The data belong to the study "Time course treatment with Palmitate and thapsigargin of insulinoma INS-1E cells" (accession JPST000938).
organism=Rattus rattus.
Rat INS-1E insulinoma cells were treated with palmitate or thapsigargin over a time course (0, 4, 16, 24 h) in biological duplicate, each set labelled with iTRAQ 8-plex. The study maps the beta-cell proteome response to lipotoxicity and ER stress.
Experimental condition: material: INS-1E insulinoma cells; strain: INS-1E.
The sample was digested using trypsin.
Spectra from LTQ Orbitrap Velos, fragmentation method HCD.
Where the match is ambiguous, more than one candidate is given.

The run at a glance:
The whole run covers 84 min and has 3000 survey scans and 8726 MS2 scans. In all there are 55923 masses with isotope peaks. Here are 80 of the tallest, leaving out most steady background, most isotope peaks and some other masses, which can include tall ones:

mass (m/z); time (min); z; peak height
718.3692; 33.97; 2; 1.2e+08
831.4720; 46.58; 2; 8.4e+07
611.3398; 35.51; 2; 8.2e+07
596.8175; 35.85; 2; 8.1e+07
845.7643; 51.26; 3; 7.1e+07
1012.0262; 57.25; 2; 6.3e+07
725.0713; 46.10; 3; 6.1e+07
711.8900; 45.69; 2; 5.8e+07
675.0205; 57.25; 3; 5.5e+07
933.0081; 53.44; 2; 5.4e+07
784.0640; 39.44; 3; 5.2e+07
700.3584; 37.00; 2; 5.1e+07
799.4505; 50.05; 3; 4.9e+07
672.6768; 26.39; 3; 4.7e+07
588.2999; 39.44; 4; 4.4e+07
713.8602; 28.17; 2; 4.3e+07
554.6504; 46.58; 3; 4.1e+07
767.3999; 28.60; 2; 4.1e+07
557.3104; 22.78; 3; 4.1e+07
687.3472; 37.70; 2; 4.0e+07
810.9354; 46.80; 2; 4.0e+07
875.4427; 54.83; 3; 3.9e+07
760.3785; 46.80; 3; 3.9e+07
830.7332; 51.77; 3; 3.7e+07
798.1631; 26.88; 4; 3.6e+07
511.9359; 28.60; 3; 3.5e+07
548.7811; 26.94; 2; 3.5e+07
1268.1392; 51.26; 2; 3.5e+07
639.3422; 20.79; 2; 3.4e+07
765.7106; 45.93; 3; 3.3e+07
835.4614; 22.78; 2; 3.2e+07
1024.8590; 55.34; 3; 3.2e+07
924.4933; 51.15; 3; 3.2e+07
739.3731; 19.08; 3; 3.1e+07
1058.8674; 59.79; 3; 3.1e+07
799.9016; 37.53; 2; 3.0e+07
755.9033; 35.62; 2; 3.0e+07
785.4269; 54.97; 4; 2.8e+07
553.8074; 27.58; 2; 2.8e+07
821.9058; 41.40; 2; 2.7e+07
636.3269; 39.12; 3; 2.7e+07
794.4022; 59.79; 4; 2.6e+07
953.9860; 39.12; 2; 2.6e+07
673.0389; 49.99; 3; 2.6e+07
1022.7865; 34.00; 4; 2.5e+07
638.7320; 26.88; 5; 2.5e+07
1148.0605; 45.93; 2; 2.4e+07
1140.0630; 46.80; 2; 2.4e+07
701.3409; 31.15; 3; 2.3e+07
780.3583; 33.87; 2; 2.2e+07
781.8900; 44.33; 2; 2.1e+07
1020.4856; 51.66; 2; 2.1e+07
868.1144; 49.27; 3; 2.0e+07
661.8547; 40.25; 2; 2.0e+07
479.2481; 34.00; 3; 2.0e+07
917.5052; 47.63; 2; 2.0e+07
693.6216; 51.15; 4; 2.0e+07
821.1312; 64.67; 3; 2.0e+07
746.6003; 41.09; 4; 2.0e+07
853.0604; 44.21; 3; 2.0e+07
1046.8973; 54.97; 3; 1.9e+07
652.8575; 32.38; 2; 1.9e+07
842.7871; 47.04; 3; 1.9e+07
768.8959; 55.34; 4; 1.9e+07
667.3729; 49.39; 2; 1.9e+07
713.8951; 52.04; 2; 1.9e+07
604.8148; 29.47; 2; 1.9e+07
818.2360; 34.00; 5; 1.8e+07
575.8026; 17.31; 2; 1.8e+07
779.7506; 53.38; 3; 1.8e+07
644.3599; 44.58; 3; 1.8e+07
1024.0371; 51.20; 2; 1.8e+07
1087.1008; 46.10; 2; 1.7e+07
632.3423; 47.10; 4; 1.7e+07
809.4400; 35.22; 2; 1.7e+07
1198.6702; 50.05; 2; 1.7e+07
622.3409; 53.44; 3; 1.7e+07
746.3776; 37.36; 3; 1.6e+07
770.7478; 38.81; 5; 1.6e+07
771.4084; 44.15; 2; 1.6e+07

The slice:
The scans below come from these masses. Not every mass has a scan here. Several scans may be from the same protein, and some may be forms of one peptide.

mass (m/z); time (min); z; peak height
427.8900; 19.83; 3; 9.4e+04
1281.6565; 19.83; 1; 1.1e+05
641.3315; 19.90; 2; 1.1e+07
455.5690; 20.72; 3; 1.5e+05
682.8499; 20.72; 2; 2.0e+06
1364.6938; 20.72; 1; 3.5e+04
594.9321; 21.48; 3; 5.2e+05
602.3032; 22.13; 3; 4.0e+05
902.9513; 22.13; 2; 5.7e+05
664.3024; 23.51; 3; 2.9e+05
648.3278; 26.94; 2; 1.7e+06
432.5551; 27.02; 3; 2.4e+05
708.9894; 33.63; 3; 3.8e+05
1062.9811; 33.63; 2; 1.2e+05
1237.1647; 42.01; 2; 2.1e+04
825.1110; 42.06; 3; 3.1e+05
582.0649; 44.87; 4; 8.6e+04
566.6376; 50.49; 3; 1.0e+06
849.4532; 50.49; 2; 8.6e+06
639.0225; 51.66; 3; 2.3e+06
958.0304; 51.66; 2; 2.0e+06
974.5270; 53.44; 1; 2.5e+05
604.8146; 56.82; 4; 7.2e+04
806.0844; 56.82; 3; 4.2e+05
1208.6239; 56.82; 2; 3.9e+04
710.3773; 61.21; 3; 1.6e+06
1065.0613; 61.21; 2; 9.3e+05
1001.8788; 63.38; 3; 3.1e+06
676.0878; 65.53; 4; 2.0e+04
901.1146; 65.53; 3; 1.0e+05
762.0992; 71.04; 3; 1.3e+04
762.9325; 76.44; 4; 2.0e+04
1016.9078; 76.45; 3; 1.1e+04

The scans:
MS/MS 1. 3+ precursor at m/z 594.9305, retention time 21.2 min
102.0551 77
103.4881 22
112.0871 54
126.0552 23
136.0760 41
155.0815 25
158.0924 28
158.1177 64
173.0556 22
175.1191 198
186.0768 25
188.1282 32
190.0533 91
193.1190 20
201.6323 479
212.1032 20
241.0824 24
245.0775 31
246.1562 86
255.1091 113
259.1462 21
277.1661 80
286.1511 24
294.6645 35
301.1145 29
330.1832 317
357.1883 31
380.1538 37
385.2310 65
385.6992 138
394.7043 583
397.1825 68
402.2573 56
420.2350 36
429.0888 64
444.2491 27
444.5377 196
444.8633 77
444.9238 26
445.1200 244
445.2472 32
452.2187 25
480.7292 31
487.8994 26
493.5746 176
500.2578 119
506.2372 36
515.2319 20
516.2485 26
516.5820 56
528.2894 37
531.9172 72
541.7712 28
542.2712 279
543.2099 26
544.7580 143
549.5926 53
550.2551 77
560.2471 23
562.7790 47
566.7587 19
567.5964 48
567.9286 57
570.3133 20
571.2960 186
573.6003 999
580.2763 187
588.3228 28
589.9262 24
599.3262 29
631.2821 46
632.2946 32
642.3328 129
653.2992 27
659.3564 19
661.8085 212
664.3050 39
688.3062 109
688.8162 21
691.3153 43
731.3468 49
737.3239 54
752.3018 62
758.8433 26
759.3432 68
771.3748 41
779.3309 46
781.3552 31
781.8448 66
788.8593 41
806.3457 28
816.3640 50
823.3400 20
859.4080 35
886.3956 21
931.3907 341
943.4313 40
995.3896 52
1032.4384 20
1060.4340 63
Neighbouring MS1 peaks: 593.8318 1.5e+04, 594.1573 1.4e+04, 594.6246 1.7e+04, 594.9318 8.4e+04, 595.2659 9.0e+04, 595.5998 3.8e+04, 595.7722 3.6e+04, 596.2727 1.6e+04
Likeliest peptide: (ac)-M(ox)DRYAGAGDEAADRAR - confident
Protein: DiGeorge syndrome critical region gene 6 (Dgcr6, A0A8I6AQQ6, Rattus norvegicus)
Peaks accounted for: immonium E (102.0551), immonium R-NH3 (112.0871), immonium Y (136.0760), y1-NH3 (158.0924), int. GD (173.0556), y1 (175.1191), b1 (190.0533), y3-NH3^2 (193.1190), y3^2 (201.6323), b2-CH4SO (241.0824), int. DE (245.0775), y2 (246.1562), y4^2 (259.1462), y5-NH3^2 (286.1511), y5^2 (294.6645), int. GAGD (301.1145), y6^2 (330.1832), y3-NH3 (385.2310), y7-H2O^2 (385.6992), y7^2 (394.7043), b3-CH4SO (397.1825), y3 (402.2573), y8^2 (452.2187), y9^2 (480.7292), y14^3 (493.5746), y4-NH3 (500.2578), int. DRYA (506.2372), y10^2 (516.2485), y15^3 (531.9172), y11^2 (544.7580), b4-CH4SO (560.2471), y5-H2O (570.3133), y5-NH3 (571.2960), p-CH4SO^3 (573.6003), y12^2 (580.2763), y5 (588.3228), b5-CH4SO (631.2821), b5-CH4SO+i (632.2946), y6-NH3 (642.3328), y13-NH3^2 (653.2992), y6 (659.3564), y13^2 (661.8085), b6-CH4SO (688.3062), y14-NH3^2 (731.3468), b6 (752.3018), b7-CH4SO (759.3432), y7-NH3 (771.3748), y15-NH3^2 (788.8593), b8-CH4SO (816.3640), b7 (823.3400), y8-NH3 (886.3956), b9-CH4SO (931.3907), y9-NH3 (943.4313), b9 (995.3896), b10-CH4SO (1060.4340)

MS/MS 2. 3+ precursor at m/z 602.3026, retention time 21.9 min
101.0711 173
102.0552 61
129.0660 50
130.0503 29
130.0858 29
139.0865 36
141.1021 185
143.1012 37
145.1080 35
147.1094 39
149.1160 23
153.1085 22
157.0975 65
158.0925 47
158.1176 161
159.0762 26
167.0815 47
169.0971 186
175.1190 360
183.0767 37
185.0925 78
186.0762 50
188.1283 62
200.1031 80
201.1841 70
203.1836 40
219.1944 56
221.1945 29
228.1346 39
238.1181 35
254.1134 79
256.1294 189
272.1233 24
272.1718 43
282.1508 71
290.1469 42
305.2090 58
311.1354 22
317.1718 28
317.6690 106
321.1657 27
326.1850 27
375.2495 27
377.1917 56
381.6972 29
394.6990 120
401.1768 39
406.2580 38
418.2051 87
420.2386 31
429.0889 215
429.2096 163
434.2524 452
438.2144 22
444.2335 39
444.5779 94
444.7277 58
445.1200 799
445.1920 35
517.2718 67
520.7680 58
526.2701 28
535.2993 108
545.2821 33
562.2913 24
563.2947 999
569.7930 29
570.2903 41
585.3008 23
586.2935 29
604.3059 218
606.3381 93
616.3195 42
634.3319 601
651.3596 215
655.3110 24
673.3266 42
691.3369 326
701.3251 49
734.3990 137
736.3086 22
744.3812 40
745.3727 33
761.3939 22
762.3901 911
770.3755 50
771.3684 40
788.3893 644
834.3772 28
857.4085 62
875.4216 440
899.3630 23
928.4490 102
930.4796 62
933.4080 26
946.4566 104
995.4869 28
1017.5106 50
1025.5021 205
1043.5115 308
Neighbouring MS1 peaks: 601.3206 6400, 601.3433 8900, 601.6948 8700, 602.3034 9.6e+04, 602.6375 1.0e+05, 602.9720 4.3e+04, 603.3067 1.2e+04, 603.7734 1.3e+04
Likeliest peptide: (itraq8)-EEAQPASPSSVQDR - confident
Protein: MIA SH3 domain ER export factor 3 (Mia3, A0ABK0LMS4, Rattus norvegicus)
Peaks accounted for: immonium Q (101.0711), immonium E (102.0552), int. PA-CO (141.1021), int. SP-CO (157.0975), y1-NH3 (158.0925), int. AS (159.0762), int. SP-H2O (167.0815), int. PA (169.0971), y1 (175.1190), int. SP (185.0925), int. AQ (200.1031), int. VQ (228.1346), int. PAS-H2O (238.1181), int. SPS-H2O (254.1134), int. PAS (256.1294), int. SPS (272.1233), y2 (290.1469), intact tag (305.2090), y7^2 (394.6990), y3-NH3 (401.1768), a1 (406.2580), y3 (418.2051), y8-H2O^2 (429.2096), b1 (434.2524), y8^2 (438.2144), y4 (517.2718), a2 (535.2993), b2-H2O (545.2821), b2 (563.2947), y11^2 (586.2935), y5 (604.3059), a3 (606.3381), b3-H2O (616.3195), b3 (634.3319), y6-H2O (673.3266), y6 (691.3369), a4 (734.3990), b4-H2O (744.3812), b4-NH3 (745.3727), b4 (762.3901), y7-H2O (770.3755), y7-NH3 (771.3684), y7 (788.3893), y8-H2O (857.4085), y8 (875.4216), y9-H2O (928.4490), b6 (930.4796), y9 (946.4566), b7 (1017.5106), y10-H2O (1025.5021), y10 (1043.5115)

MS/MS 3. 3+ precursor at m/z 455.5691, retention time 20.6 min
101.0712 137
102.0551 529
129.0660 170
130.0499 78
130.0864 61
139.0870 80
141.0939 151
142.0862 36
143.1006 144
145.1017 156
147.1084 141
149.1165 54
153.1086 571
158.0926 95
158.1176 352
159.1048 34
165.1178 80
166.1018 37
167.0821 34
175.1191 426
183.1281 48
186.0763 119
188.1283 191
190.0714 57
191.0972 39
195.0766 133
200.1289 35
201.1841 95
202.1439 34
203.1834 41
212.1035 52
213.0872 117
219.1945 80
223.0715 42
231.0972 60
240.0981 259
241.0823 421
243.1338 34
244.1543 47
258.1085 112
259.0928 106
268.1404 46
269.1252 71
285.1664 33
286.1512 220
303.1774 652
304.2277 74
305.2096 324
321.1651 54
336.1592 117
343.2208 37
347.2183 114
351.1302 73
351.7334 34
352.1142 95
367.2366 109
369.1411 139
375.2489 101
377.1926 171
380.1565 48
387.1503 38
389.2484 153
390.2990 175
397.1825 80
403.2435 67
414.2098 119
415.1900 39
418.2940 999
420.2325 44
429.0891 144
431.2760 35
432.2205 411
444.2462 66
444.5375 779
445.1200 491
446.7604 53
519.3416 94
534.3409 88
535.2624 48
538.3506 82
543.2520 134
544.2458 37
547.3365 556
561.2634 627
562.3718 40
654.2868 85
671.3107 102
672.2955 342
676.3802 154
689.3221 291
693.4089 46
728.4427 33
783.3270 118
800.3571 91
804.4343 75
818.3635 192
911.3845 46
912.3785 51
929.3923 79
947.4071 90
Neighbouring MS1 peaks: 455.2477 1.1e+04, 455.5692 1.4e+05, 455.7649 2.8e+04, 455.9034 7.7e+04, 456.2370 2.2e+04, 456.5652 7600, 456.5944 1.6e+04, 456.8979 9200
Likeliest peptide: (itraq8)-IEEQEEQR - confident
Protein: Eukaryotic translation initiation factor 4 gamma, 3 (Eif4g3, A0A8I6A378, Rattus norvegicus)
Peaks accounted for: immonium Q (101.0712), immonium E (102.0551), y1-NH3 (158.0926), y1 (175.1191), int. EE-CO (231.0972), int. EQ-H2O (240.0981), int. EE-H2O (241.0823), int. EQ (258.1085), int. EE (259.0928), y2-H2O (285.1664), y2-NH3 (286.1512), y2 (303.1774), intact tag (305.2096), y5-H2O^2 (336.1592), int. EEQ-H2O (369.1411), int. EEQ (387.1503), a1 (390.2990), y3-H2O (414.2098), y3-NH3 (415.1900), b1 (418.2940), y3 (432.2205), a2 (519.3416), y4-H2O (543.2520), y4-H2O+i (544.2458), b2 (547.3365), y4 (561.2634), y5-H2O (671.3107), y5-NH3 (672.2955), b3 (676.3802), y5 (689.3221), y6-H2O (800.3571), b4 (804.4343), y6 (818.3635), y7-H2O (929.3923), y7 (947.4071)

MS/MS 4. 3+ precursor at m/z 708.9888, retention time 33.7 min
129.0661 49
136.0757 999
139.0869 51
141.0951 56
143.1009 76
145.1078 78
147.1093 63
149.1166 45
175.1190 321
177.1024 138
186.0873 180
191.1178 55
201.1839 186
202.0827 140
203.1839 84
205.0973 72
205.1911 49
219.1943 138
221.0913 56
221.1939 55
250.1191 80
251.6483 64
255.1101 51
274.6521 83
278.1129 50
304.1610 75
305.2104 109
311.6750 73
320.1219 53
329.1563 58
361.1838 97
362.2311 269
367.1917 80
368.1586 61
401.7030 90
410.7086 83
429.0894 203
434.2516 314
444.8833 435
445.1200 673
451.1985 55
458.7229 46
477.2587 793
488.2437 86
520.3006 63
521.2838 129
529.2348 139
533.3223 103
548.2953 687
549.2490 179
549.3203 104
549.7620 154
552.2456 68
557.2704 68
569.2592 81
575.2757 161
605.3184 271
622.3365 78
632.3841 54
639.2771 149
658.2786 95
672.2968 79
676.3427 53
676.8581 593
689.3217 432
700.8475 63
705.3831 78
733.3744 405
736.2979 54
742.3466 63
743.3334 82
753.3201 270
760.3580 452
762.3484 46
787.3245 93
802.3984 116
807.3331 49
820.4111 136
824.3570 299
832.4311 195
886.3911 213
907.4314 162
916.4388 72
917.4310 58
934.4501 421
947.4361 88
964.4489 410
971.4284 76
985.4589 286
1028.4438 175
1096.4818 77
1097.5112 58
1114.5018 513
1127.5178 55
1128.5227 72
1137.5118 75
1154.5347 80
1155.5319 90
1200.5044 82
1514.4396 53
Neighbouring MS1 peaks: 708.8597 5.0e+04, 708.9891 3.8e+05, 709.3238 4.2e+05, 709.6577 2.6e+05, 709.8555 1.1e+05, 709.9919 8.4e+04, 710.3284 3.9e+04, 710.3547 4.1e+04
Likeliest peptide: (itraq8)-GN(deam)AGQSNYGFANSTM(ox)ER - confident
Protein: Fatty acid synthase (Fasn, P12785, Rattus norvegicus)
Peaks accounted for: immonium Y (136.0757), y1 (175.1190), y2 (304.1610), intact tag (305.2104), b1 (362.2311), y6-H2O^2 (368.1586), y3 (451.1985), b2 (477.2587), y4-CH4SO (488.2437), a3 (520.3006), b3 (548.2953), y4 (552.2456), y5-CH4SO (575.2757), b4 (605.3184), y5 (639.2771), y6-CH4SO (689.3217), a5 (705.3831), b5 (733.3744), y6-NH3 (736.2979), y6 (753.3201), y7-CH4SO (760.3580), b6-H2O (802.3984), y7-NH3 (807.3331), b6 (820.4111), y7 (824.3570), y8-CH4SO (907.4314), b7-H2O (916.4388), b7-NH3 (917.4310), b7 (934.4501), y9-CH4SO (964.4489), y8 (971.4284), y9 (1028.4438), b8 (1097.5112), y10-CH4SO (1127.5178), y10-CH4SO+i (1128.5227), b9-NH3 (1137.5118), b9 (1154.5347), b9+i (1155.5319)

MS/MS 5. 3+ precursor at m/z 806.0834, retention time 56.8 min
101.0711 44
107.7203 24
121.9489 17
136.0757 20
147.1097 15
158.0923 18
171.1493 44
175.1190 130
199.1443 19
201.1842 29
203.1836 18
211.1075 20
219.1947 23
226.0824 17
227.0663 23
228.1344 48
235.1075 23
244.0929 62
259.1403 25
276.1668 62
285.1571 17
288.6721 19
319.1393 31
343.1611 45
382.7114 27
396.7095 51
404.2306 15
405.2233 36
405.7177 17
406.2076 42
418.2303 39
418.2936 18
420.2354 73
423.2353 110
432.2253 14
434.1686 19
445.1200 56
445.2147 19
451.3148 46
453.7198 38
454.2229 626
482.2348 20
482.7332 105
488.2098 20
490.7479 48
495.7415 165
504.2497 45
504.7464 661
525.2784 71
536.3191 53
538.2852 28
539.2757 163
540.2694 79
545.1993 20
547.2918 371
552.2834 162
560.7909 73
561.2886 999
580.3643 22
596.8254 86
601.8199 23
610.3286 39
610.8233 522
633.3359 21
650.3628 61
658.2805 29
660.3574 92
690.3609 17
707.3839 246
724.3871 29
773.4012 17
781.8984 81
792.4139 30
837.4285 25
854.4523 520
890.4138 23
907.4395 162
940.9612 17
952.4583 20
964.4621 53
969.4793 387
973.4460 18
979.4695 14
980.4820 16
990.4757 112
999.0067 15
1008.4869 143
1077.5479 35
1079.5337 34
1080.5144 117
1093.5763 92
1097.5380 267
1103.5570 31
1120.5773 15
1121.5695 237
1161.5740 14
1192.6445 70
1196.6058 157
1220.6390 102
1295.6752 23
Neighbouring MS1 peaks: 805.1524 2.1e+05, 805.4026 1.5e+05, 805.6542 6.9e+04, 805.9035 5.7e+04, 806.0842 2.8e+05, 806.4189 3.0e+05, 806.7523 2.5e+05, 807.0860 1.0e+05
Likeliest peptide: (itraq8)-DRSEDTLVVQDFGNIFTR - confident
Protein: Carboxypeptidase (Ctsa, A6JXC2, Rattus norvegicus)
Peaks accounted for: immonium Q (101.0711), y1-NH3 (158.0923), int. VV-CO (171.1493), y1 (175.1190), int. VV (199.1443), int. VQ (228.1344), int. QD (244.0929), y2-NH3 (259.1403), y2 (276.1668), int. GNI (285.1571), b2^2 (288.6721), int. FGN (319.1393), int. VQD (343.1611), b4^2 (396.7095), y3-H2O (405.2233), y3-NH3 (406.2076), b1 (420.2354), y3 (423.2353), int. FGNI (432.2253), int. DFGN (434.1686), b5-H2O^2 (445.2147), b5^2 (454.2229), int. RSED (488.2098), b6-H2O^2 (495.7415), b6^2 (504.7464), y4 (536.3191), y9-H2O^2 (540.2694), b7-H2O^2 (552.2834), b7^2 (561.2886), b8-H2O^2 (601.8199), b8^2 (610.8233), y5-NH3 (633.3359), y5 (650.3628), b9^2 (660.3574), y6-NH3 (690.3609), y6 (707.3839), b10^2 (724.3871), b11^2 (781.8984), b4 (792.4139), y7-NH3 (837.4285), y7 (854.4523), b5-NH3 (890.4138), b5 (907.4395), b14^2 (940.9612), y8-NH3 (952.4583), y8 (969.4793), a6 (980.4820), b6-H2O (990.4757), y17^2 (999.0067), b6 (1008.4869), y9-H2O (1079.5337), y9-NH3 (1080.5144), a7 (1093.5763), y9 (1097.5380), b7-H2O (1103.5570), b7 (1121.5695), a8 (1192.6445), y10 (1196.6058), b8 (1220.6390), y11 (1295.6752)

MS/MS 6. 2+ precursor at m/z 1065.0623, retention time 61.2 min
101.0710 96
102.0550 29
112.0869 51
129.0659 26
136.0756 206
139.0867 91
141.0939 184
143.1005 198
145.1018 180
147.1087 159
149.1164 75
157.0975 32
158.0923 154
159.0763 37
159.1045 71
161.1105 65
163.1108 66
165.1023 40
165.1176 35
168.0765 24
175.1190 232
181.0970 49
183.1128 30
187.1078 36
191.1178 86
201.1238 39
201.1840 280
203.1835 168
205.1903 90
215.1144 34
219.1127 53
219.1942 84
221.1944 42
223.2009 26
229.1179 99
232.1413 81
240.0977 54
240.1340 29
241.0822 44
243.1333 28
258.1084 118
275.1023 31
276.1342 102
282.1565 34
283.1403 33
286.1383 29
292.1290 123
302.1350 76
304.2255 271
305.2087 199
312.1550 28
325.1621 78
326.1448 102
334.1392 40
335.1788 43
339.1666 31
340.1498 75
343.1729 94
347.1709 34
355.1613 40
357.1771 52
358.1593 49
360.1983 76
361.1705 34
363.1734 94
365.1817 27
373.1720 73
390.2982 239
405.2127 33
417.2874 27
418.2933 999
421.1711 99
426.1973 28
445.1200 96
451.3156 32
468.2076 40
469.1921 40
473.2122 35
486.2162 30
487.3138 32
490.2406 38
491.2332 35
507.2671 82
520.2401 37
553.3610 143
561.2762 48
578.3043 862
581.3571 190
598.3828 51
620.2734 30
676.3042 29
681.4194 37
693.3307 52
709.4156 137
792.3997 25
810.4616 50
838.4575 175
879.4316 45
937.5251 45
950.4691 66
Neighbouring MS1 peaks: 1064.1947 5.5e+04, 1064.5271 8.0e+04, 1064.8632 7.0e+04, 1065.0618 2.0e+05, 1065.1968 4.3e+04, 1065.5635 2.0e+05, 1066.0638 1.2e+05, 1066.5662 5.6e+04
Likeliest peptide: (itraq8)-LYQEVEIASVDAFQGR - confident
Protein: Regulator of nonsense transcripts 1 (Upf1, A0A0U1RS25, Rattus norvegicus)
Peaks accounted for: immonium Q (101.0710), immonium E (102.0550), immonium R-NH3 (112.0869), immonium Y (136.0756), y1-NH3 (158.0923), int. AS (159.0763), y1 (175.1190), int. SV (187.1078), int. AF-CO (191.1178), int. EV-CO (201.1238), y2-NH3 (215.1144), int. AF (219.1127), int. EV (229.1179), y2 (232.1413), int. QE-H2O (240.0977), int. EI (243.1333), int. QE (258.1084), int. FQ (276.1342), int. VDA (286.1383), int. YQ (292.1290), int. SVD (302.1350), intact tag (305.2087), int. DAF (334.1392), int. QEV-H2O (339.1666), int. EVE-H2O (340.1498), y3-NH3 (343.1729), int. AFQ (347.1709), int. QEV (357.1771), int. EVE (358.1593), y3 (360.1983), int. ASVD (373.1720), a1 (390.2982), b1 (418.2933), int. YQE (421.1711), int. QEVE (486.2162), y4-NH3 (490.2406), y4 (507.2671), int. YQEV (520.2401), a2 (553.3610), y5-NH3 (561.2762), y5 (578.3043), b2 (581.3571), y6-NH3 (676.3042), a3 (681.4194), y6 (693.3307), b3 (709.4156), y7 (792.3997), a4 (810.4616), b4 (838.4575), y8 (879.4316), b5 (937.5251), y9 (950.4691)

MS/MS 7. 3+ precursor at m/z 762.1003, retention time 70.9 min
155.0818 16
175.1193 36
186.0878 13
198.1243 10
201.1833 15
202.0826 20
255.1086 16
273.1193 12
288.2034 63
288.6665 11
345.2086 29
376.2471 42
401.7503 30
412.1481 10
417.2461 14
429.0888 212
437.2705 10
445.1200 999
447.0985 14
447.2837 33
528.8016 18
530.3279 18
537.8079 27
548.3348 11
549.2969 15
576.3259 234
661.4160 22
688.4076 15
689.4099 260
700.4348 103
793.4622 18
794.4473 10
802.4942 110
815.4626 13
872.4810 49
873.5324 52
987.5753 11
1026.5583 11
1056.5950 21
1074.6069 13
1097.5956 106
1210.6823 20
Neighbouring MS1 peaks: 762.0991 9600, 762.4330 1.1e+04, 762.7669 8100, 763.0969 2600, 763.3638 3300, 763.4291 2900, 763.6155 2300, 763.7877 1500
Likeliest peptide: none found

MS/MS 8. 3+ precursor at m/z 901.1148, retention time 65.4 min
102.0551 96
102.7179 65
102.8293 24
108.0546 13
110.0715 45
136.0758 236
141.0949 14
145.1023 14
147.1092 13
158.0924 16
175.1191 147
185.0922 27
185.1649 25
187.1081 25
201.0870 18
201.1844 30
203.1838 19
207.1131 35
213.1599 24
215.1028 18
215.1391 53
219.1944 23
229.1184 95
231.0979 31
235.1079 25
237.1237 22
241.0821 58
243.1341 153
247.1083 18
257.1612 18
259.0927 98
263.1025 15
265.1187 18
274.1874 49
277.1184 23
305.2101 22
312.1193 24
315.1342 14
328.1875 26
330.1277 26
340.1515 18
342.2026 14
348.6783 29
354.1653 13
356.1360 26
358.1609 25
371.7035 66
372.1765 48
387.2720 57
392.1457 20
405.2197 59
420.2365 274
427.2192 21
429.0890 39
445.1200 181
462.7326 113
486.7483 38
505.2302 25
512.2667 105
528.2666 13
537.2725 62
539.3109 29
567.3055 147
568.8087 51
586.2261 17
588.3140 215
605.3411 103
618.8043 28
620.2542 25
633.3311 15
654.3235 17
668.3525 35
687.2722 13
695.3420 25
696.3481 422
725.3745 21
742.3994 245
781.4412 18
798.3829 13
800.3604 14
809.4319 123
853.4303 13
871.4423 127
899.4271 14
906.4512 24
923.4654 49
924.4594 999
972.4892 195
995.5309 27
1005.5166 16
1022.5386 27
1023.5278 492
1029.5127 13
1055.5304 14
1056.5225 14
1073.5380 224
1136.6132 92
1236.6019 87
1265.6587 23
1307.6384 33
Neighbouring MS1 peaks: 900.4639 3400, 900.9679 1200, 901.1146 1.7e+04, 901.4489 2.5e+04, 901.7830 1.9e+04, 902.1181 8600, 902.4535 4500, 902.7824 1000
Likeliest peptide: (itraq8)-DFELDVLEEAYTTEHW(diox)LVR - probable
Protein: Dolichyl-diphosphooligosaccharide--protein glycosyltransferase subunit STT3A (Stt3a, A0A8I6AND0, Rattus norvegicus)
Peaks accounted for: immonium E (102.0551), immonium H (110.0715), immonium Y (136.0758), y1-NH3 (158.0924), y1 (175.1191), int. VL-CO (185.1649), int. DV-CO (187.1081), int. EA (201.0870), int. AY-CO (207.1131), int. VL (213.1599), int. DV (215.1028), int. EL-CO (215.1391), int. LD (229.1184), int. TE (231.0979), int. AY (235.1079), int. YT-CO (237.1237), int. EE-H2O (241.0821), int. EL (243.1341), int. YT-H2O (247.1083), y2-NH3 (257.1612), int. EE (259.0927), int. YT (265.1187), y2 (274.1874), int. FE (277.1184), intact tag (305.2101), int. EEA-H2O (312.1193), int. LDV (328.1875), int. EEA (330.1277), int. ELD-H2O (340.1515), int. VLE (342.2026), int. LEE-H2O (354.1653), int. HW(diox) (356.1360), int. ELD (358.1609), y5^2 (371.7035), int. LEE (372.1765), y3 (387.2720), b1 (420.2365), y6-H2O^2 (427.2192), y7^2 (486.7483), int. FELD (505.2302), y8-H2O^2 (528.2666), y8^2 (537.2725), a2 (539.3109), b2 (567.3055), int. TEHW(diox) (586.2261), y4-NH3 (588.3140), y4 (605.3411), y9^2 (618.8043), y10^2 (654.3235), a3 (668.3525), b3 (696.3481), y5-NH3 (725.3745), y5 (742.3994), a4 (781.4412), b4 (809.4319), y6-H2O (853.4303), y6 (871.4423), b5-H2O (906.4512), b5 (924.4594), y7 (972.4892), a6 (995.5309), b6-H2O (1005.5166), b6 (1023.5278), y8-H2O (1055.5304), y8-H2O+i (1056.5225), y8 (1073.5380), b7 (1136.6132), y9 (1236.6019), b8 (1265.6587), y10 (1307.6384)

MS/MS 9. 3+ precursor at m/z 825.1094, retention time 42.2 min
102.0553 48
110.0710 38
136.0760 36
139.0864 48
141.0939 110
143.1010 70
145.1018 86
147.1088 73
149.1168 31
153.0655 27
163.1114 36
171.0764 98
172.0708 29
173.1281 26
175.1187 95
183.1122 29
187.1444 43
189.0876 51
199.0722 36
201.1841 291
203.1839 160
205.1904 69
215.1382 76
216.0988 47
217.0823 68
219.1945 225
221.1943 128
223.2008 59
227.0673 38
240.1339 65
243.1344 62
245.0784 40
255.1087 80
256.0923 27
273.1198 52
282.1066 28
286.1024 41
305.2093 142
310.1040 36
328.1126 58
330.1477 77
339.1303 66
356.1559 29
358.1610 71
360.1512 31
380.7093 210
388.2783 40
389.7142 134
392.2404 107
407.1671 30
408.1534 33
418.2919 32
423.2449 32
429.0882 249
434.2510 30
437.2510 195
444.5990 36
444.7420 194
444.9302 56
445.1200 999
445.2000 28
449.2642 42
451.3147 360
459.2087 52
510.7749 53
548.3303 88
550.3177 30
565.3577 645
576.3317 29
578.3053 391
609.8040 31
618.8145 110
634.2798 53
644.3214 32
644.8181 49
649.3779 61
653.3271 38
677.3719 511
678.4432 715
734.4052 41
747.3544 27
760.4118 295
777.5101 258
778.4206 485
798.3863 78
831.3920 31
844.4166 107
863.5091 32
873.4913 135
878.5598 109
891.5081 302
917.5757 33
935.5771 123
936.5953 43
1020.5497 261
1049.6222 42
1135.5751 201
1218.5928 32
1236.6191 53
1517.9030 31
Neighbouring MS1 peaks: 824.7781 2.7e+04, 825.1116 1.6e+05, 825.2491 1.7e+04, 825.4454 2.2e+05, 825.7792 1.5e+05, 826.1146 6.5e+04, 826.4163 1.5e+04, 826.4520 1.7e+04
Likeliest peptide: (itraq8)-SGEVTLEDTSTNGTVINK(itraq8) - confident
Protein: E3 ubiquitin-protein ligase CHFR (Chfr, A0A8J8XDG1, Rattus norvegicus)
Peaks accounted for: immonium E (102.0553), int. TS-H2O (171.0764), int. NG (172.0708), int. TL-CO (187.1444), int. TS (189.0876), int. DT-H2O (199.0722), int. TL (215.1382), int. TN (216.0988), int. DT (217.0823), int. ED-H2O (227.0673), int. LE (243.1344), int. ED (245.0784), int. TNG-H2O (255.1087), int. TNG (273.1198), intact tag (305.2093), int. LED (358.1610), int. STNG (360.1512), b1 (392.2404), b2 (449.2642), y1 (451.3147), int. TLED (459.2087), y2-NH3 (548.3303), a3 (550.3177), y2 (565.3577), b3 (578.3053), a4 (649.3779), b4 (677.3719), y3 (678.4432), b5-H2O (760.4118), y4 (777.5101), b5 (778.4206), a6 (863.5091), b6-H2O (873.4913), y5 (878.5598), b6 (891.5081), y6-H2O (917.5757), y6 (935.5771), y6+i (936.5953), b7 (1020.5497), y7 (1049.6222), b8 (1135.5751), b9 (1236.6191)

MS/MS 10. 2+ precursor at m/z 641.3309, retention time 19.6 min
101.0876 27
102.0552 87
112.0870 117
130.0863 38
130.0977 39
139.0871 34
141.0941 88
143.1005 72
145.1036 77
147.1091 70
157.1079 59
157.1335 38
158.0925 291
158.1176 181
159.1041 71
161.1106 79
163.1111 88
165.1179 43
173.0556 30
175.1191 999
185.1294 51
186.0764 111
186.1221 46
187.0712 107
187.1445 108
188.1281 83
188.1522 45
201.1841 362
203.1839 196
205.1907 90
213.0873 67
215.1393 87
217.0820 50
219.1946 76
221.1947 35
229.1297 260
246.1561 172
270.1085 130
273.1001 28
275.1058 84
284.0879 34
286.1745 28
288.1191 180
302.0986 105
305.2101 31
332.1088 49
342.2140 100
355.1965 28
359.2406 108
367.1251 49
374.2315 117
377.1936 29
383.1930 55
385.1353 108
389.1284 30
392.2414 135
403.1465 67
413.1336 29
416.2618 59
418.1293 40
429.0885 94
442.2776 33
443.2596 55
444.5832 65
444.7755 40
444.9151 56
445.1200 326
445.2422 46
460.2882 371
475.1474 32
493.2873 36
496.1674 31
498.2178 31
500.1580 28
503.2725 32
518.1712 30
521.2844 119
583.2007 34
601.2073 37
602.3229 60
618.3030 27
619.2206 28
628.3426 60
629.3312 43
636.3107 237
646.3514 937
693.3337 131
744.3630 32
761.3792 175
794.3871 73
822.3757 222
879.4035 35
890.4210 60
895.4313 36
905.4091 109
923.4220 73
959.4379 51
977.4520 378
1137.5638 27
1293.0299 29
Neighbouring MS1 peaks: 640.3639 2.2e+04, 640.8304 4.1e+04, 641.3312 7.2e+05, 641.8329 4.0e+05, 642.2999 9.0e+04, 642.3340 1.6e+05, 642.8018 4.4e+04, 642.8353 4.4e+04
Likeliest peptide: (itraq8)-SEDGETLAR - confident
Protein: small monomeric GTPase (Rab37, A0A8I6ALE4, Rattus norvegicus)
Peaks accounted for: immonium E (102.0552), immonium R-NH3 (112.0870), y1-H2O (157.1079), int. LA-CO (157.1335), y1-NH3 (158.0925), int. DG (173.0556), y1 (175.1191), int. LA (185.1294), int. GE (187.0712), int. TL-CO (187.1445), int. TL (215.1393), y2-NH3 (229.1297), y2 (246.1561), int. GET-H2O (270.1085), int. EDG-H2O (284.0879), int. TLA (286.1745), int. GET (288.1191), int. EDG (302.0986), intact tag (305.2101), y3-NH3 (342.2140), y3 (359.2406), b1 (392.2414), int. DGET (403.1465), y4-H2O (442.2776), y4-NH3 (443.2596), y4 (460.2882), a2 (493.2873), b2-H2O (503.2725), b2 (521.2844), b3-H2O (618.3030), y6-H2O (628.3426), y6-NH3 (629.3312), b3 (636.3107), y6 (646.3514), b4 (693.3337), y7 (761.3792), a5 (794.3871), b5 (822.3757), y8 (890.4210), a6 (895.4313), b6-H2O (905.4091), b6 (923.4220)

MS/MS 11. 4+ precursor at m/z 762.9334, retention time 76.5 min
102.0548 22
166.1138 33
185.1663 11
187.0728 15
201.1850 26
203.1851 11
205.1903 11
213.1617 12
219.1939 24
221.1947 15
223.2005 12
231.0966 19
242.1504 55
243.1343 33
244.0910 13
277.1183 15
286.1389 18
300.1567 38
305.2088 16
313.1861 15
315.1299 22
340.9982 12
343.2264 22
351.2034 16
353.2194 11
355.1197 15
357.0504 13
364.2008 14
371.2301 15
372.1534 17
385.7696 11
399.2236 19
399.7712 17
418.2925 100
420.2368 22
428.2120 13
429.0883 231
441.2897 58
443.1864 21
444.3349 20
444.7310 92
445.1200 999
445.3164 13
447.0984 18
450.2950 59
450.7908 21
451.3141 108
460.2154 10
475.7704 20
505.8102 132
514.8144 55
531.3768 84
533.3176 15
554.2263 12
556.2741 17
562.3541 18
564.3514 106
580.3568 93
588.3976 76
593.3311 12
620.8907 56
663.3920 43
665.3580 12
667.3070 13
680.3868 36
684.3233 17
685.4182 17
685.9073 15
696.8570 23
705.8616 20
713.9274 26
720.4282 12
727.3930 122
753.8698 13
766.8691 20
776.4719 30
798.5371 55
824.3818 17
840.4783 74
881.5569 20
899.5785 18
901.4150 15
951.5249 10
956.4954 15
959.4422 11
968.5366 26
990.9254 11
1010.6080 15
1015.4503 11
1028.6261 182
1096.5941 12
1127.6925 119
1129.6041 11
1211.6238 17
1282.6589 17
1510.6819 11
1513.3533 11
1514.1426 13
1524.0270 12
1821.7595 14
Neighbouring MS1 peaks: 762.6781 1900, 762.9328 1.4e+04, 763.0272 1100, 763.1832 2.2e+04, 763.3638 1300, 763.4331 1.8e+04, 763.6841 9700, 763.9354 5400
Likeliest peptide: (itraq8)-ILGPLTEVLEGVLQADQQLM(ox)EK(itraq8) - confident
Protein: Nucleoporin NUP188 (Nup188, F1LRC6, Rattus norvegicus)
Peaks accounted for: immonium E (102.0548), int. EGV (286.1389), int. LEG (300.1567), intact tag (305.2088), int. LQA (313.1861), int. QAD (315.1299), y3^2 (364.2008), int. DQQ (372.1534), int. VLEG (399.2236), b1 (418.2925), int. LQAD (428.2120), int. QADQ (443.1864), y1 (451.3141), y5-H2O^2 (475.7704), b2 (531.3768), y2-H2O (562.3541), y2 (580.3568), b3 (588.3976), y3-CH4SO (663.3920), y9-H2O^2 (696.8570), y9^2 (705.8616), y3 (727.3930), y4-CH4SO (776.4719), b5 (798.5371), y4 (840.4783), b6 (899.5785), y5 (968.5366), b7-H2O (1010.6080), b7 (1028.6261), y6 (1096.5941), b8 (1127.6925), y7 (1211.6238), y8 (1282.6589)

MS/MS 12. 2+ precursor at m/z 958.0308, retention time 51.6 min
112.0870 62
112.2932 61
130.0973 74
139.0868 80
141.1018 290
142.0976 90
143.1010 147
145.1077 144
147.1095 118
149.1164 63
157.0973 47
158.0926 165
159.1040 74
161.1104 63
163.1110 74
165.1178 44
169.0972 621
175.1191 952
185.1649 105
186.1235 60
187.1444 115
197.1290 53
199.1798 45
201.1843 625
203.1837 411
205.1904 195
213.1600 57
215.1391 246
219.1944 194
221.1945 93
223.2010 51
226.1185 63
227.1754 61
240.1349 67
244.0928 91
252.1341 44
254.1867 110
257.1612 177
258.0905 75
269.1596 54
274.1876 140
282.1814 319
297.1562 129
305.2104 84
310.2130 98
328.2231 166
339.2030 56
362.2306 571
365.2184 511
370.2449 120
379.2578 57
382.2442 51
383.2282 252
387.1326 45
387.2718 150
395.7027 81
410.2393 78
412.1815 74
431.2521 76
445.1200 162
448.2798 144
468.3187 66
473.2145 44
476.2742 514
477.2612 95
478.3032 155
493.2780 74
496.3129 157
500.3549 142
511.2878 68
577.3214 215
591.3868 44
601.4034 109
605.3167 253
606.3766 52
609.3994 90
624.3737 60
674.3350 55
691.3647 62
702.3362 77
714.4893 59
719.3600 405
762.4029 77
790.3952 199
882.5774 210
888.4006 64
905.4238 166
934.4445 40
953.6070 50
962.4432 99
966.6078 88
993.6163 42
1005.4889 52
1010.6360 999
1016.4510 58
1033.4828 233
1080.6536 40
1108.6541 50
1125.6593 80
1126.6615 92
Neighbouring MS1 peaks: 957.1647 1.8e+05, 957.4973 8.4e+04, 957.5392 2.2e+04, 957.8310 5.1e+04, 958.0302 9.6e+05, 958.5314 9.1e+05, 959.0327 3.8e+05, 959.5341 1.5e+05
Likeliest peptide: (itraq8)-GNENAN(deam)GAPAITLLVR - confident
Protein: FACT complex subunit (Supt16h, D4A4J0, Rattus norvegicus)
Peaks accounted for: immonium R-NH3 (112.0870), int. AP-CO (141.1018), y1-NH3 (158.0926), int. AP (169.0972), y1 (175.1191), int. LV-CO (185.1649), int. IT-CO (187.1444), int. IT-H2O (197.1290), int. LL-CO (199.1798), int. LV (213.1600), int. IT (215.1391), int. GAP (226.1185), int. LL (227.1754), int. APA (240.1349), int. NE (244.0928), y2-NH3 (257.1612), y2 (274.1876), int. PAI (282.1814), int. GAPA (297.1562), intact tag (305.2104), int. ITL-H2O (310.2130), int. ITL (328.2231), b1 (362.2306), y3-NH3 (370.2449), int. PAIT (383.2282), y3 (387.2718), a2 (448.2798), b2 (476.2742), int. PAITL (496.3129), y4 (500.3549), a3 (577.3214), y5 (601.4034), b3 (605.3167), int. PAITLL (609.3994), a4 (691.3647), b4-NH3 (702.3362), y6 (714.4893), b4 (719.3600), a5 (762.4029), b5 (790.3952), y8 (882.5774), b6-NH3 (888.4006), b6 (905.4238), a7 (934.4445), y9 (953.6070), b7 (962.4432), y10-NH3 (993.6163), a8 (1005.4889), y10 (1010.6360), b8-NH3 (1016.4510), b8 (1033.4828), y11-NH3 (1108.6541), y11 (1125.6593), y11+i (1126.6615)

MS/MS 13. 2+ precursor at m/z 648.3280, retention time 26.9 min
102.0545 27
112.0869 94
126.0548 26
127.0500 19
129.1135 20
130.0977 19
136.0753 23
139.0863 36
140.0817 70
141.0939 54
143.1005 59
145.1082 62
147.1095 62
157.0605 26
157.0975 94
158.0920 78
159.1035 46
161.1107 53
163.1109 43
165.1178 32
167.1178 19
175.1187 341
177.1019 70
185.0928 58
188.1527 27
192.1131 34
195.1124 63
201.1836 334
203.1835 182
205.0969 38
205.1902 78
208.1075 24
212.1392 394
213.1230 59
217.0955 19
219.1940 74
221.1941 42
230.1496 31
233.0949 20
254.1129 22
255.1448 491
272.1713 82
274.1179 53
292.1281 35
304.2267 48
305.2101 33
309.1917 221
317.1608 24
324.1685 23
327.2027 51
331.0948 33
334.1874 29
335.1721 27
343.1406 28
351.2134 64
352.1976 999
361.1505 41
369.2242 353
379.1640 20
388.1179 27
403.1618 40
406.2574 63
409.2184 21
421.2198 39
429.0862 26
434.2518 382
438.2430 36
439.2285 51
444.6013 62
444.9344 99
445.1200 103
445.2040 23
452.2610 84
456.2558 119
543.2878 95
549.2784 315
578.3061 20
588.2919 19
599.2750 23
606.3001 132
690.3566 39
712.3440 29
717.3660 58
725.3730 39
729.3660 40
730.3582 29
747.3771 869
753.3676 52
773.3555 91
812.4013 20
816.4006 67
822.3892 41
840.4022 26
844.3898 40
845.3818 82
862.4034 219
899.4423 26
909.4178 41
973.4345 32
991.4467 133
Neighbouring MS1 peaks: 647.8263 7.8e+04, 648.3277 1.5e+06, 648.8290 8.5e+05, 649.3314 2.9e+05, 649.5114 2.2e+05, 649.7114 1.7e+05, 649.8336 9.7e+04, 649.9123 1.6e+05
Likeliest peptide: (itraq8)-EN(deam)GFSSPPR - confident
Protein: DNA topoisomerase 1 (Top1, Q9WUL0, Rattus norvegicus)
Peaks accounted for: immonium E (102.0545), immonium R-NH3 (112.0869), immonium R (129.1135), int. SP-CO (157.0975), y1-NH3 (158.0920), int. PP-CO (167.1178), y1 (175.1187), int. GF-CO (177.1019), int. SP (185.0928), int. PP (195.1124), int. GF (205.0969), y2-NH3 (255.1448), y2 (272.1713), int. GFS-H2O (274.1179), int. GFS (292.1281), intact tag (305.2101), y3-H2O (351.2134), y3-NH3 (352.1976), y3 (369.2242), int. GFSS (379.1640), a1 (406.2574), b1 (434.2518), y4-H2O (438.2430), y4-NH3 (439.2285), y4 (456.2558), y5 (543.2878), b2 (549.2784), a3 (578.3061), b3-H2O (588.2919), b3 (606.3001), y6 (690.3566), a4 (725.3730), y7-H2O (729.3660), y7-H2O+i (730.3582), y7 (747.3771), b4 (753.3676), a5 (812.4013), b5-H2O (822.3892), b5 (840.4022), y8-H2O (844.3898), y8-NH3 (845.3818), y8 (862.4034), b6-H2O (909.4178)

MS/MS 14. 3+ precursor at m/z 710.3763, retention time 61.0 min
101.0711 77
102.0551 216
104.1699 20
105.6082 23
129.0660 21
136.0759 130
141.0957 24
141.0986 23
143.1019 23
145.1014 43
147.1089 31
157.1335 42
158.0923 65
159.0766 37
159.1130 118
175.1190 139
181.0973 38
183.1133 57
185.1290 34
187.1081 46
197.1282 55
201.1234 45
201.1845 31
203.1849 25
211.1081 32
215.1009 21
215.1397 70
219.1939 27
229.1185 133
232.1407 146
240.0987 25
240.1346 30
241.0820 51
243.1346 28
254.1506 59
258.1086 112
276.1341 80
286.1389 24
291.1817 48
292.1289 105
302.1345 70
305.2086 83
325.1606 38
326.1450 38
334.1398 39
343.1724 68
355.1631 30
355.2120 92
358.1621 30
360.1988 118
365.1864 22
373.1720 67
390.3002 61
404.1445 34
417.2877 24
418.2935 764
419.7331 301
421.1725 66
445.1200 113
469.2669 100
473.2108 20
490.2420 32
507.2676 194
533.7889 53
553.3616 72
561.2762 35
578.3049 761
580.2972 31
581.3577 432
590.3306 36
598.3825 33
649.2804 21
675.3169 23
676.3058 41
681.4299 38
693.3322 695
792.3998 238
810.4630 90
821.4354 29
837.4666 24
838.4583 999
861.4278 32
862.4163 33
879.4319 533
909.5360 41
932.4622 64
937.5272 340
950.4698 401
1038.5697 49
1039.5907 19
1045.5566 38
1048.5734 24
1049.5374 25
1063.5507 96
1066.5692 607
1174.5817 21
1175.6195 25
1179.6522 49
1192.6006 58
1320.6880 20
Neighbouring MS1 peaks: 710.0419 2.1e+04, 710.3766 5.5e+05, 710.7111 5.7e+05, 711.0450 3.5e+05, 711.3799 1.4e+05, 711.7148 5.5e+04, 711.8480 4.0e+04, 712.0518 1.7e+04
Same neutral mass as scan 6, in a different charge state and at about the same time. The peaks in common include that scan's y2, y3, y4, y5, y6, y7, y8 and y9.
Likeliest peptide: (itraq8)-LYQEVEIASVDAFQGR - confident
Protein: Regulator of nonsense transcripts 1 (Upf1, A0A0U1RS25, Rattus norvegicus)
Peaks accounted for: immonium Q (101.0711), immonium E (102.0551), immonium Y (136.0759), int. IA-CO (157.1335), y1-NH3 (158.0923), int. AS (159.0766), int. SV-CO (159.1130), y1 (175.1190), int. IA (185.1290), int. SV (187.1081), int. EV-CO (201.1234), int. EV-H2O (211.1081), int. VD (215.1009), int. EI-CO (215.1397), int. EV (229.1185), y2 (232.1407), int. QE-H2O (240.0987), int. EI (243.1346), int. QE (258.1086), int. FQ (276.1341), int. VDA (286.1389), int. YQ (292.1289), int. SVD (302.1345), intact tag (305.2086), int. DAF (334.1398), y3-NH3 (343.1724), int. EVE (358.1621), y3 (360.1988), int. ASVD (373.1720), a1 (390.3002), b1 (418.2935), int. YQE (421.1725), y4-NH3 (490.2420), y4 (507.2676), a2 (553.3616), y5-NH3 (561.2762), y5 (578.3049), b2 (581.3577), y6-H2O (675.3169), y6-NH3 (676.3058), a3 (681.4299), y6 (693.3322), y7 (792.3998), a4 (810.4630), b4-NH3 (821.4354), b4 (838.4583), y8-H2O (861.4278), y8 (879.4319), a5 (909.5360), y9-H2O (932.4622), b5 (937.5272), y9 (950.4698), a6 (1038.5697), b6-NH3 (1049.5374), y10 (1063.5507), b6 (1066.5692), y11-H2O (1174.5817), b7 (1179.6522), y11 (1192.6006), b9-NH3 (1320.6880)

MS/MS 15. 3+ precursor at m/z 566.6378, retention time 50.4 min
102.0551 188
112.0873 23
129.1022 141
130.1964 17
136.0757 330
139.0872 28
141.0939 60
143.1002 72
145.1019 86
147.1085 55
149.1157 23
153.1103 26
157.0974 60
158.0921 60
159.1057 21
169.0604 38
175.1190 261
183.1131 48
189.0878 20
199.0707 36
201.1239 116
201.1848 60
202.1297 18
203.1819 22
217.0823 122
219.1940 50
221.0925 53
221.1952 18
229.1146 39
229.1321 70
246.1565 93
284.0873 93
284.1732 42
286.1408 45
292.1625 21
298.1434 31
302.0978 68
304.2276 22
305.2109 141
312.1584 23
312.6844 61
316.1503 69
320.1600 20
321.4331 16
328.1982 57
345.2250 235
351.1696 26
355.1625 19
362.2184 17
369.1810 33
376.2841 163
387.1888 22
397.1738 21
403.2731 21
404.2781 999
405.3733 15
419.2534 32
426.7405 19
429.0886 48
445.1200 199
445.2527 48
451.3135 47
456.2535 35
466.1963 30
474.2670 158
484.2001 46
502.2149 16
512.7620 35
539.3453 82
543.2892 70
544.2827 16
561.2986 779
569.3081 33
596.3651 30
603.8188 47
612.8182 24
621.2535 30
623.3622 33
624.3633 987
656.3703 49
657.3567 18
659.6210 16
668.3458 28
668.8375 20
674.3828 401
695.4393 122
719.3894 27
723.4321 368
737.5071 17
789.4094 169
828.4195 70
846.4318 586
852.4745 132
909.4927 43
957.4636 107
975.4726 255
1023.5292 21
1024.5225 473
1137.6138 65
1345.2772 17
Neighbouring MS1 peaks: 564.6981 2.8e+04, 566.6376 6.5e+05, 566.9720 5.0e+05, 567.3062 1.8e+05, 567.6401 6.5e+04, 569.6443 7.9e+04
Likeliest peptide: (itraq8)-VYGVEGDLSEVAR - confident
Protein: Diphosphomevalonate decarboxylase (Mvd, Q62967, Rattus norvegicus)
Peaks accounted for: immonium E (102.0551), immonium R-NH3 (112.0873), int. GV-CO (129.1022), immonium Y (136.0757), int. GV (157.0974), y1-NH3 (158.0921), y1 (175.1190), int. LS-H2O (183.1131), int. SE-CO (189.0878), int. SE-H2O (199.0707), int. LS (201.1239), int. LS+i (202.1297), int. SE (217.0823), int. YG (221.0925), int. VE (229.1146), y2-NH3 (229.1321), y2 (246.1565), int. EGD-H2O (284.0873), int. GVE (286.1408), int. DLS-H2O (298.1434), int. EGD (302.0978), intact tag (305.2109), int. DLS (316.1503), int. YGV (320.1600), y3-NH3 (328.1982), y3 (345.2250), a1 (376.2841), int. SEVA (387.1888), b1 (404.2781), y4-H2O (456.2535), y4 (474.2670), a2 (539.3453), y5-H2O (543.2892), y5 (561.2986), a3 (596.3651), b3 (624.3633), y6-H2O (656.3703), y6-NH3 (657.3567), y6 (674.3828), a4 (695.4393), b4 (723.4321), y7 (789.4094), y8-H2O (828.4195), y8 (846.4318), b5 (852.4745), b6 (909.4927), y9-H2O (957.4636), y9 (975.4726), b7 (1024.5225), b8 (1137.6138)

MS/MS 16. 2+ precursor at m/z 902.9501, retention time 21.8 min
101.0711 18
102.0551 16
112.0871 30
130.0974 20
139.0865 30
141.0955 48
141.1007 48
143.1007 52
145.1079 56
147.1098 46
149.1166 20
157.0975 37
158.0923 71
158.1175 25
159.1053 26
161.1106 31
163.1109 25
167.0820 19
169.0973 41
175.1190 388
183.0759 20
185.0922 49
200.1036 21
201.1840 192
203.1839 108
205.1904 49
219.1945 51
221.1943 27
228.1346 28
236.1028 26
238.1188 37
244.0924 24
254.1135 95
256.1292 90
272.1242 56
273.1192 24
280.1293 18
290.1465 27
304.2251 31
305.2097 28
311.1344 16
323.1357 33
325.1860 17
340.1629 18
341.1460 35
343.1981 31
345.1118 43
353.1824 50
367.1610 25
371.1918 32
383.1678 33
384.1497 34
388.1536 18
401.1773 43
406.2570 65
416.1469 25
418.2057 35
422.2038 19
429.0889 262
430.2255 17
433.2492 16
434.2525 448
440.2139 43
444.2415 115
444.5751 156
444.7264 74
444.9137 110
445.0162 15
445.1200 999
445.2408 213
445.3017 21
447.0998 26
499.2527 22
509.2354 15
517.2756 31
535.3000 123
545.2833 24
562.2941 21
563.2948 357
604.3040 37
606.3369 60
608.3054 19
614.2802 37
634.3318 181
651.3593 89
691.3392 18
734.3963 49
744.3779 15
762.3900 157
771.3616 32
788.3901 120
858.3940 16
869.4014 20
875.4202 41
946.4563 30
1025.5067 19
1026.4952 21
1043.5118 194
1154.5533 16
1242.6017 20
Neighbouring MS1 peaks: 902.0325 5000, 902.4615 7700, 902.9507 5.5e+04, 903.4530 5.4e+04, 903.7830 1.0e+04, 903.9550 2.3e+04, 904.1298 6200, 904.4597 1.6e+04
Same neutral mass as scan 2, in a different charge state and at about the same time. Recurring here: that scan's y3, y4, y5, y6, y7, y8, y9 and y10.
Likeliest peptide: (itraq8)-EEAQPASPSSVQDR - confident
Protein: MIA SH3 domain ER export factor 3 (Mia3, A0ABK0LMS4, Rattus norvegicus)
Peaks accounted for: immonium Q (101.0711), immonium E (102.0551), immonium R-NH3 (112.0871), y1-NH3 (158.0923), y1 (175.1190), int. PAS-H2O (238.1188), int. SPS-H2O (254.1135), int. PAS (256.1292), int. SPS (272.1242), y2-NH3 (273.1192), y2 (290.1465), intact tag (305.2097), int. PASP (353.1824), int. PSSV (371.1918), y3-NH3 (401.1773), a1 (406.2570), y3 (418.2057), b1 (434.2525), int. PASPS (440.2139), y4-H2O (499.2527), y4 (517.2756), a2 (535.3000), b2-H2O (545.2833), b2 (563.2948), y5 (604.3040), a3 (606.3369), int. PSSVQD (614.2802), b3 (634.3318), y6 (691.3392), a4 (734.3963), b4-H2O (744.3779), b4 (762.3900), y7-NH3 (771.3616), y7 (788.3901), y8-NH3 (858.3940), y8 (875.4202), y9 (946.4563), y10-H2O (1025.5067), y10-NH3 (1026.4952), y10 (1043.5118), y11-NH3 (1154.5533), y12 (1242.6017)

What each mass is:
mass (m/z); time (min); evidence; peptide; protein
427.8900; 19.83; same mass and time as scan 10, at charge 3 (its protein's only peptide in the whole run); (itraq8)-SEDGETLAR; Rab37 (rests on one peptide)
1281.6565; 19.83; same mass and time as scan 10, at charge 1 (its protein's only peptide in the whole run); (itraq8)-SEDGETLAR; Rab37 (rests on one peptide)
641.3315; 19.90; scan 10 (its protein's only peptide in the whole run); (itraq8)-SEDGETLAR; Rab37 (rests on one peptide)
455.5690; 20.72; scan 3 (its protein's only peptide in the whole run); (itraq8)-IEEQEEQR; Eif4g3 (rests on one peptide)
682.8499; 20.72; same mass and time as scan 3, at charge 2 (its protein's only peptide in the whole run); (itraq8)-IEEQEEQR; Eif4g3 (rests on one peptide)
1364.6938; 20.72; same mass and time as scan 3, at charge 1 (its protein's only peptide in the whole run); (itraq8)-IEEQEEQR; Eif4g3 (rests on one peptide)
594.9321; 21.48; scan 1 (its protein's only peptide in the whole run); (ac)-M(ox)DRYAGAGDEAADRAR; Dgcr6 (rests on one peptide)
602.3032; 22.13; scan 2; (itraq8)-EEAQPASPSSVQDR; Mia3
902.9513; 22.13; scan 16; (itraq8)-EEAQPASPSSVQDR; Mia3
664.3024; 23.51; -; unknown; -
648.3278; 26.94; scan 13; (itraq8)-EN(deam)GFSSPPR; Top1
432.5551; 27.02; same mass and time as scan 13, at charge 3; (itraq8)-EN(deam)GFSSPPR; Top1
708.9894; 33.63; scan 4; (itraq8)-GN(deam)AGQSNYGFANSTM(ox)ER; Fasn
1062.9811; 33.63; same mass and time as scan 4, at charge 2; (itraq8)-GN(deam)AGQSNYGFANSTM(ox)ER; Fasn
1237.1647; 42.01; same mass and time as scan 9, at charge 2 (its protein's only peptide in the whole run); (itraq8)-SGEVTLEDTSTNGTVINK(itraq8); Chfr (rests on one peptide)
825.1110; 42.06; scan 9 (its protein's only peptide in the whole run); (itraq8)-SGEVTLEDTSTNGTVINK(itraq8); Chfr (rests on one peptide)
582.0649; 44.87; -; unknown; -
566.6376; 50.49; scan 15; (itraq8)-VYGVEGDLSEVAR; Mvd
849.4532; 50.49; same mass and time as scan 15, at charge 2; (itraq8)-VYGVEGDLSEVAR; Mvd
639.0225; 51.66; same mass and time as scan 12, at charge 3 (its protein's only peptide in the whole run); (itraq8)-GNENAN(deam)GAPAITLLVR; Supt16h (rests on one peptide)
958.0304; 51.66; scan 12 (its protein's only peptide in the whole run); (itraq8)-GNENAN(deam)GAPAITLLVR; Supt16h (rests on one peptide)
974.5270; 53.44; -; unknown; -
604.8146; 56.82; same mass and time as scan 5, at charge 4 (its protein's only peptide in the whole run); (itraq8)-DRSEDTLVVQDFGNIFTR; Ctsa (rests on one peptide)
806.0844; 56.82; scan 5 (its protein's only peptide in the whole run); (itraq8)-DRSEDTLVVQDFGNIFTR; Ctsa (rests on one peptide)
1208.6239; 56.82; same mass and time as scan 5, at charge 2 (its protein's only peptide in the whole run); (itraq8)-DRSEDTLVVQDFGNIFTR; Ctsa (rests on one peptide)
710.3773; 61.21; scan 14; (itraq8)-LYQEVEIASVDAFQGR; Upf1
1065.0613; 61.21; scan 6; (itraq8)-LYQEVEIASVDAFQGR; Upf1
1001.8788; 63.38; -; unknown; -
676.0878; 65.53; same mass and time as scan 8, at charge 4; (itraq8)-DFELDVLEEAYTTEHW(diox)LVR; Stt3a
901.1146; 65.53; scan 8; (itraq8)-DFELDVLEEAYTTEHW(diox)LVR; Stt3a
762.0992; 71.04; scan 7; unknown; -
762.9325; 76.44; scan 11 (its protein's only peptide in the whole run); (itraq8)-ILGPLTEVLEGVLQADQQLM(ox)EK(itraq8); Nup188 (rests on one peptide)
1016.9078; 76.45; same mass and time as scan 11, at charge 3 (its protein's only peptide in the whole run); (itraq8)-ILGPLTEVLEGVLQADQQLM(ox)EK(itraq8); Nup188 (rests on one peptide)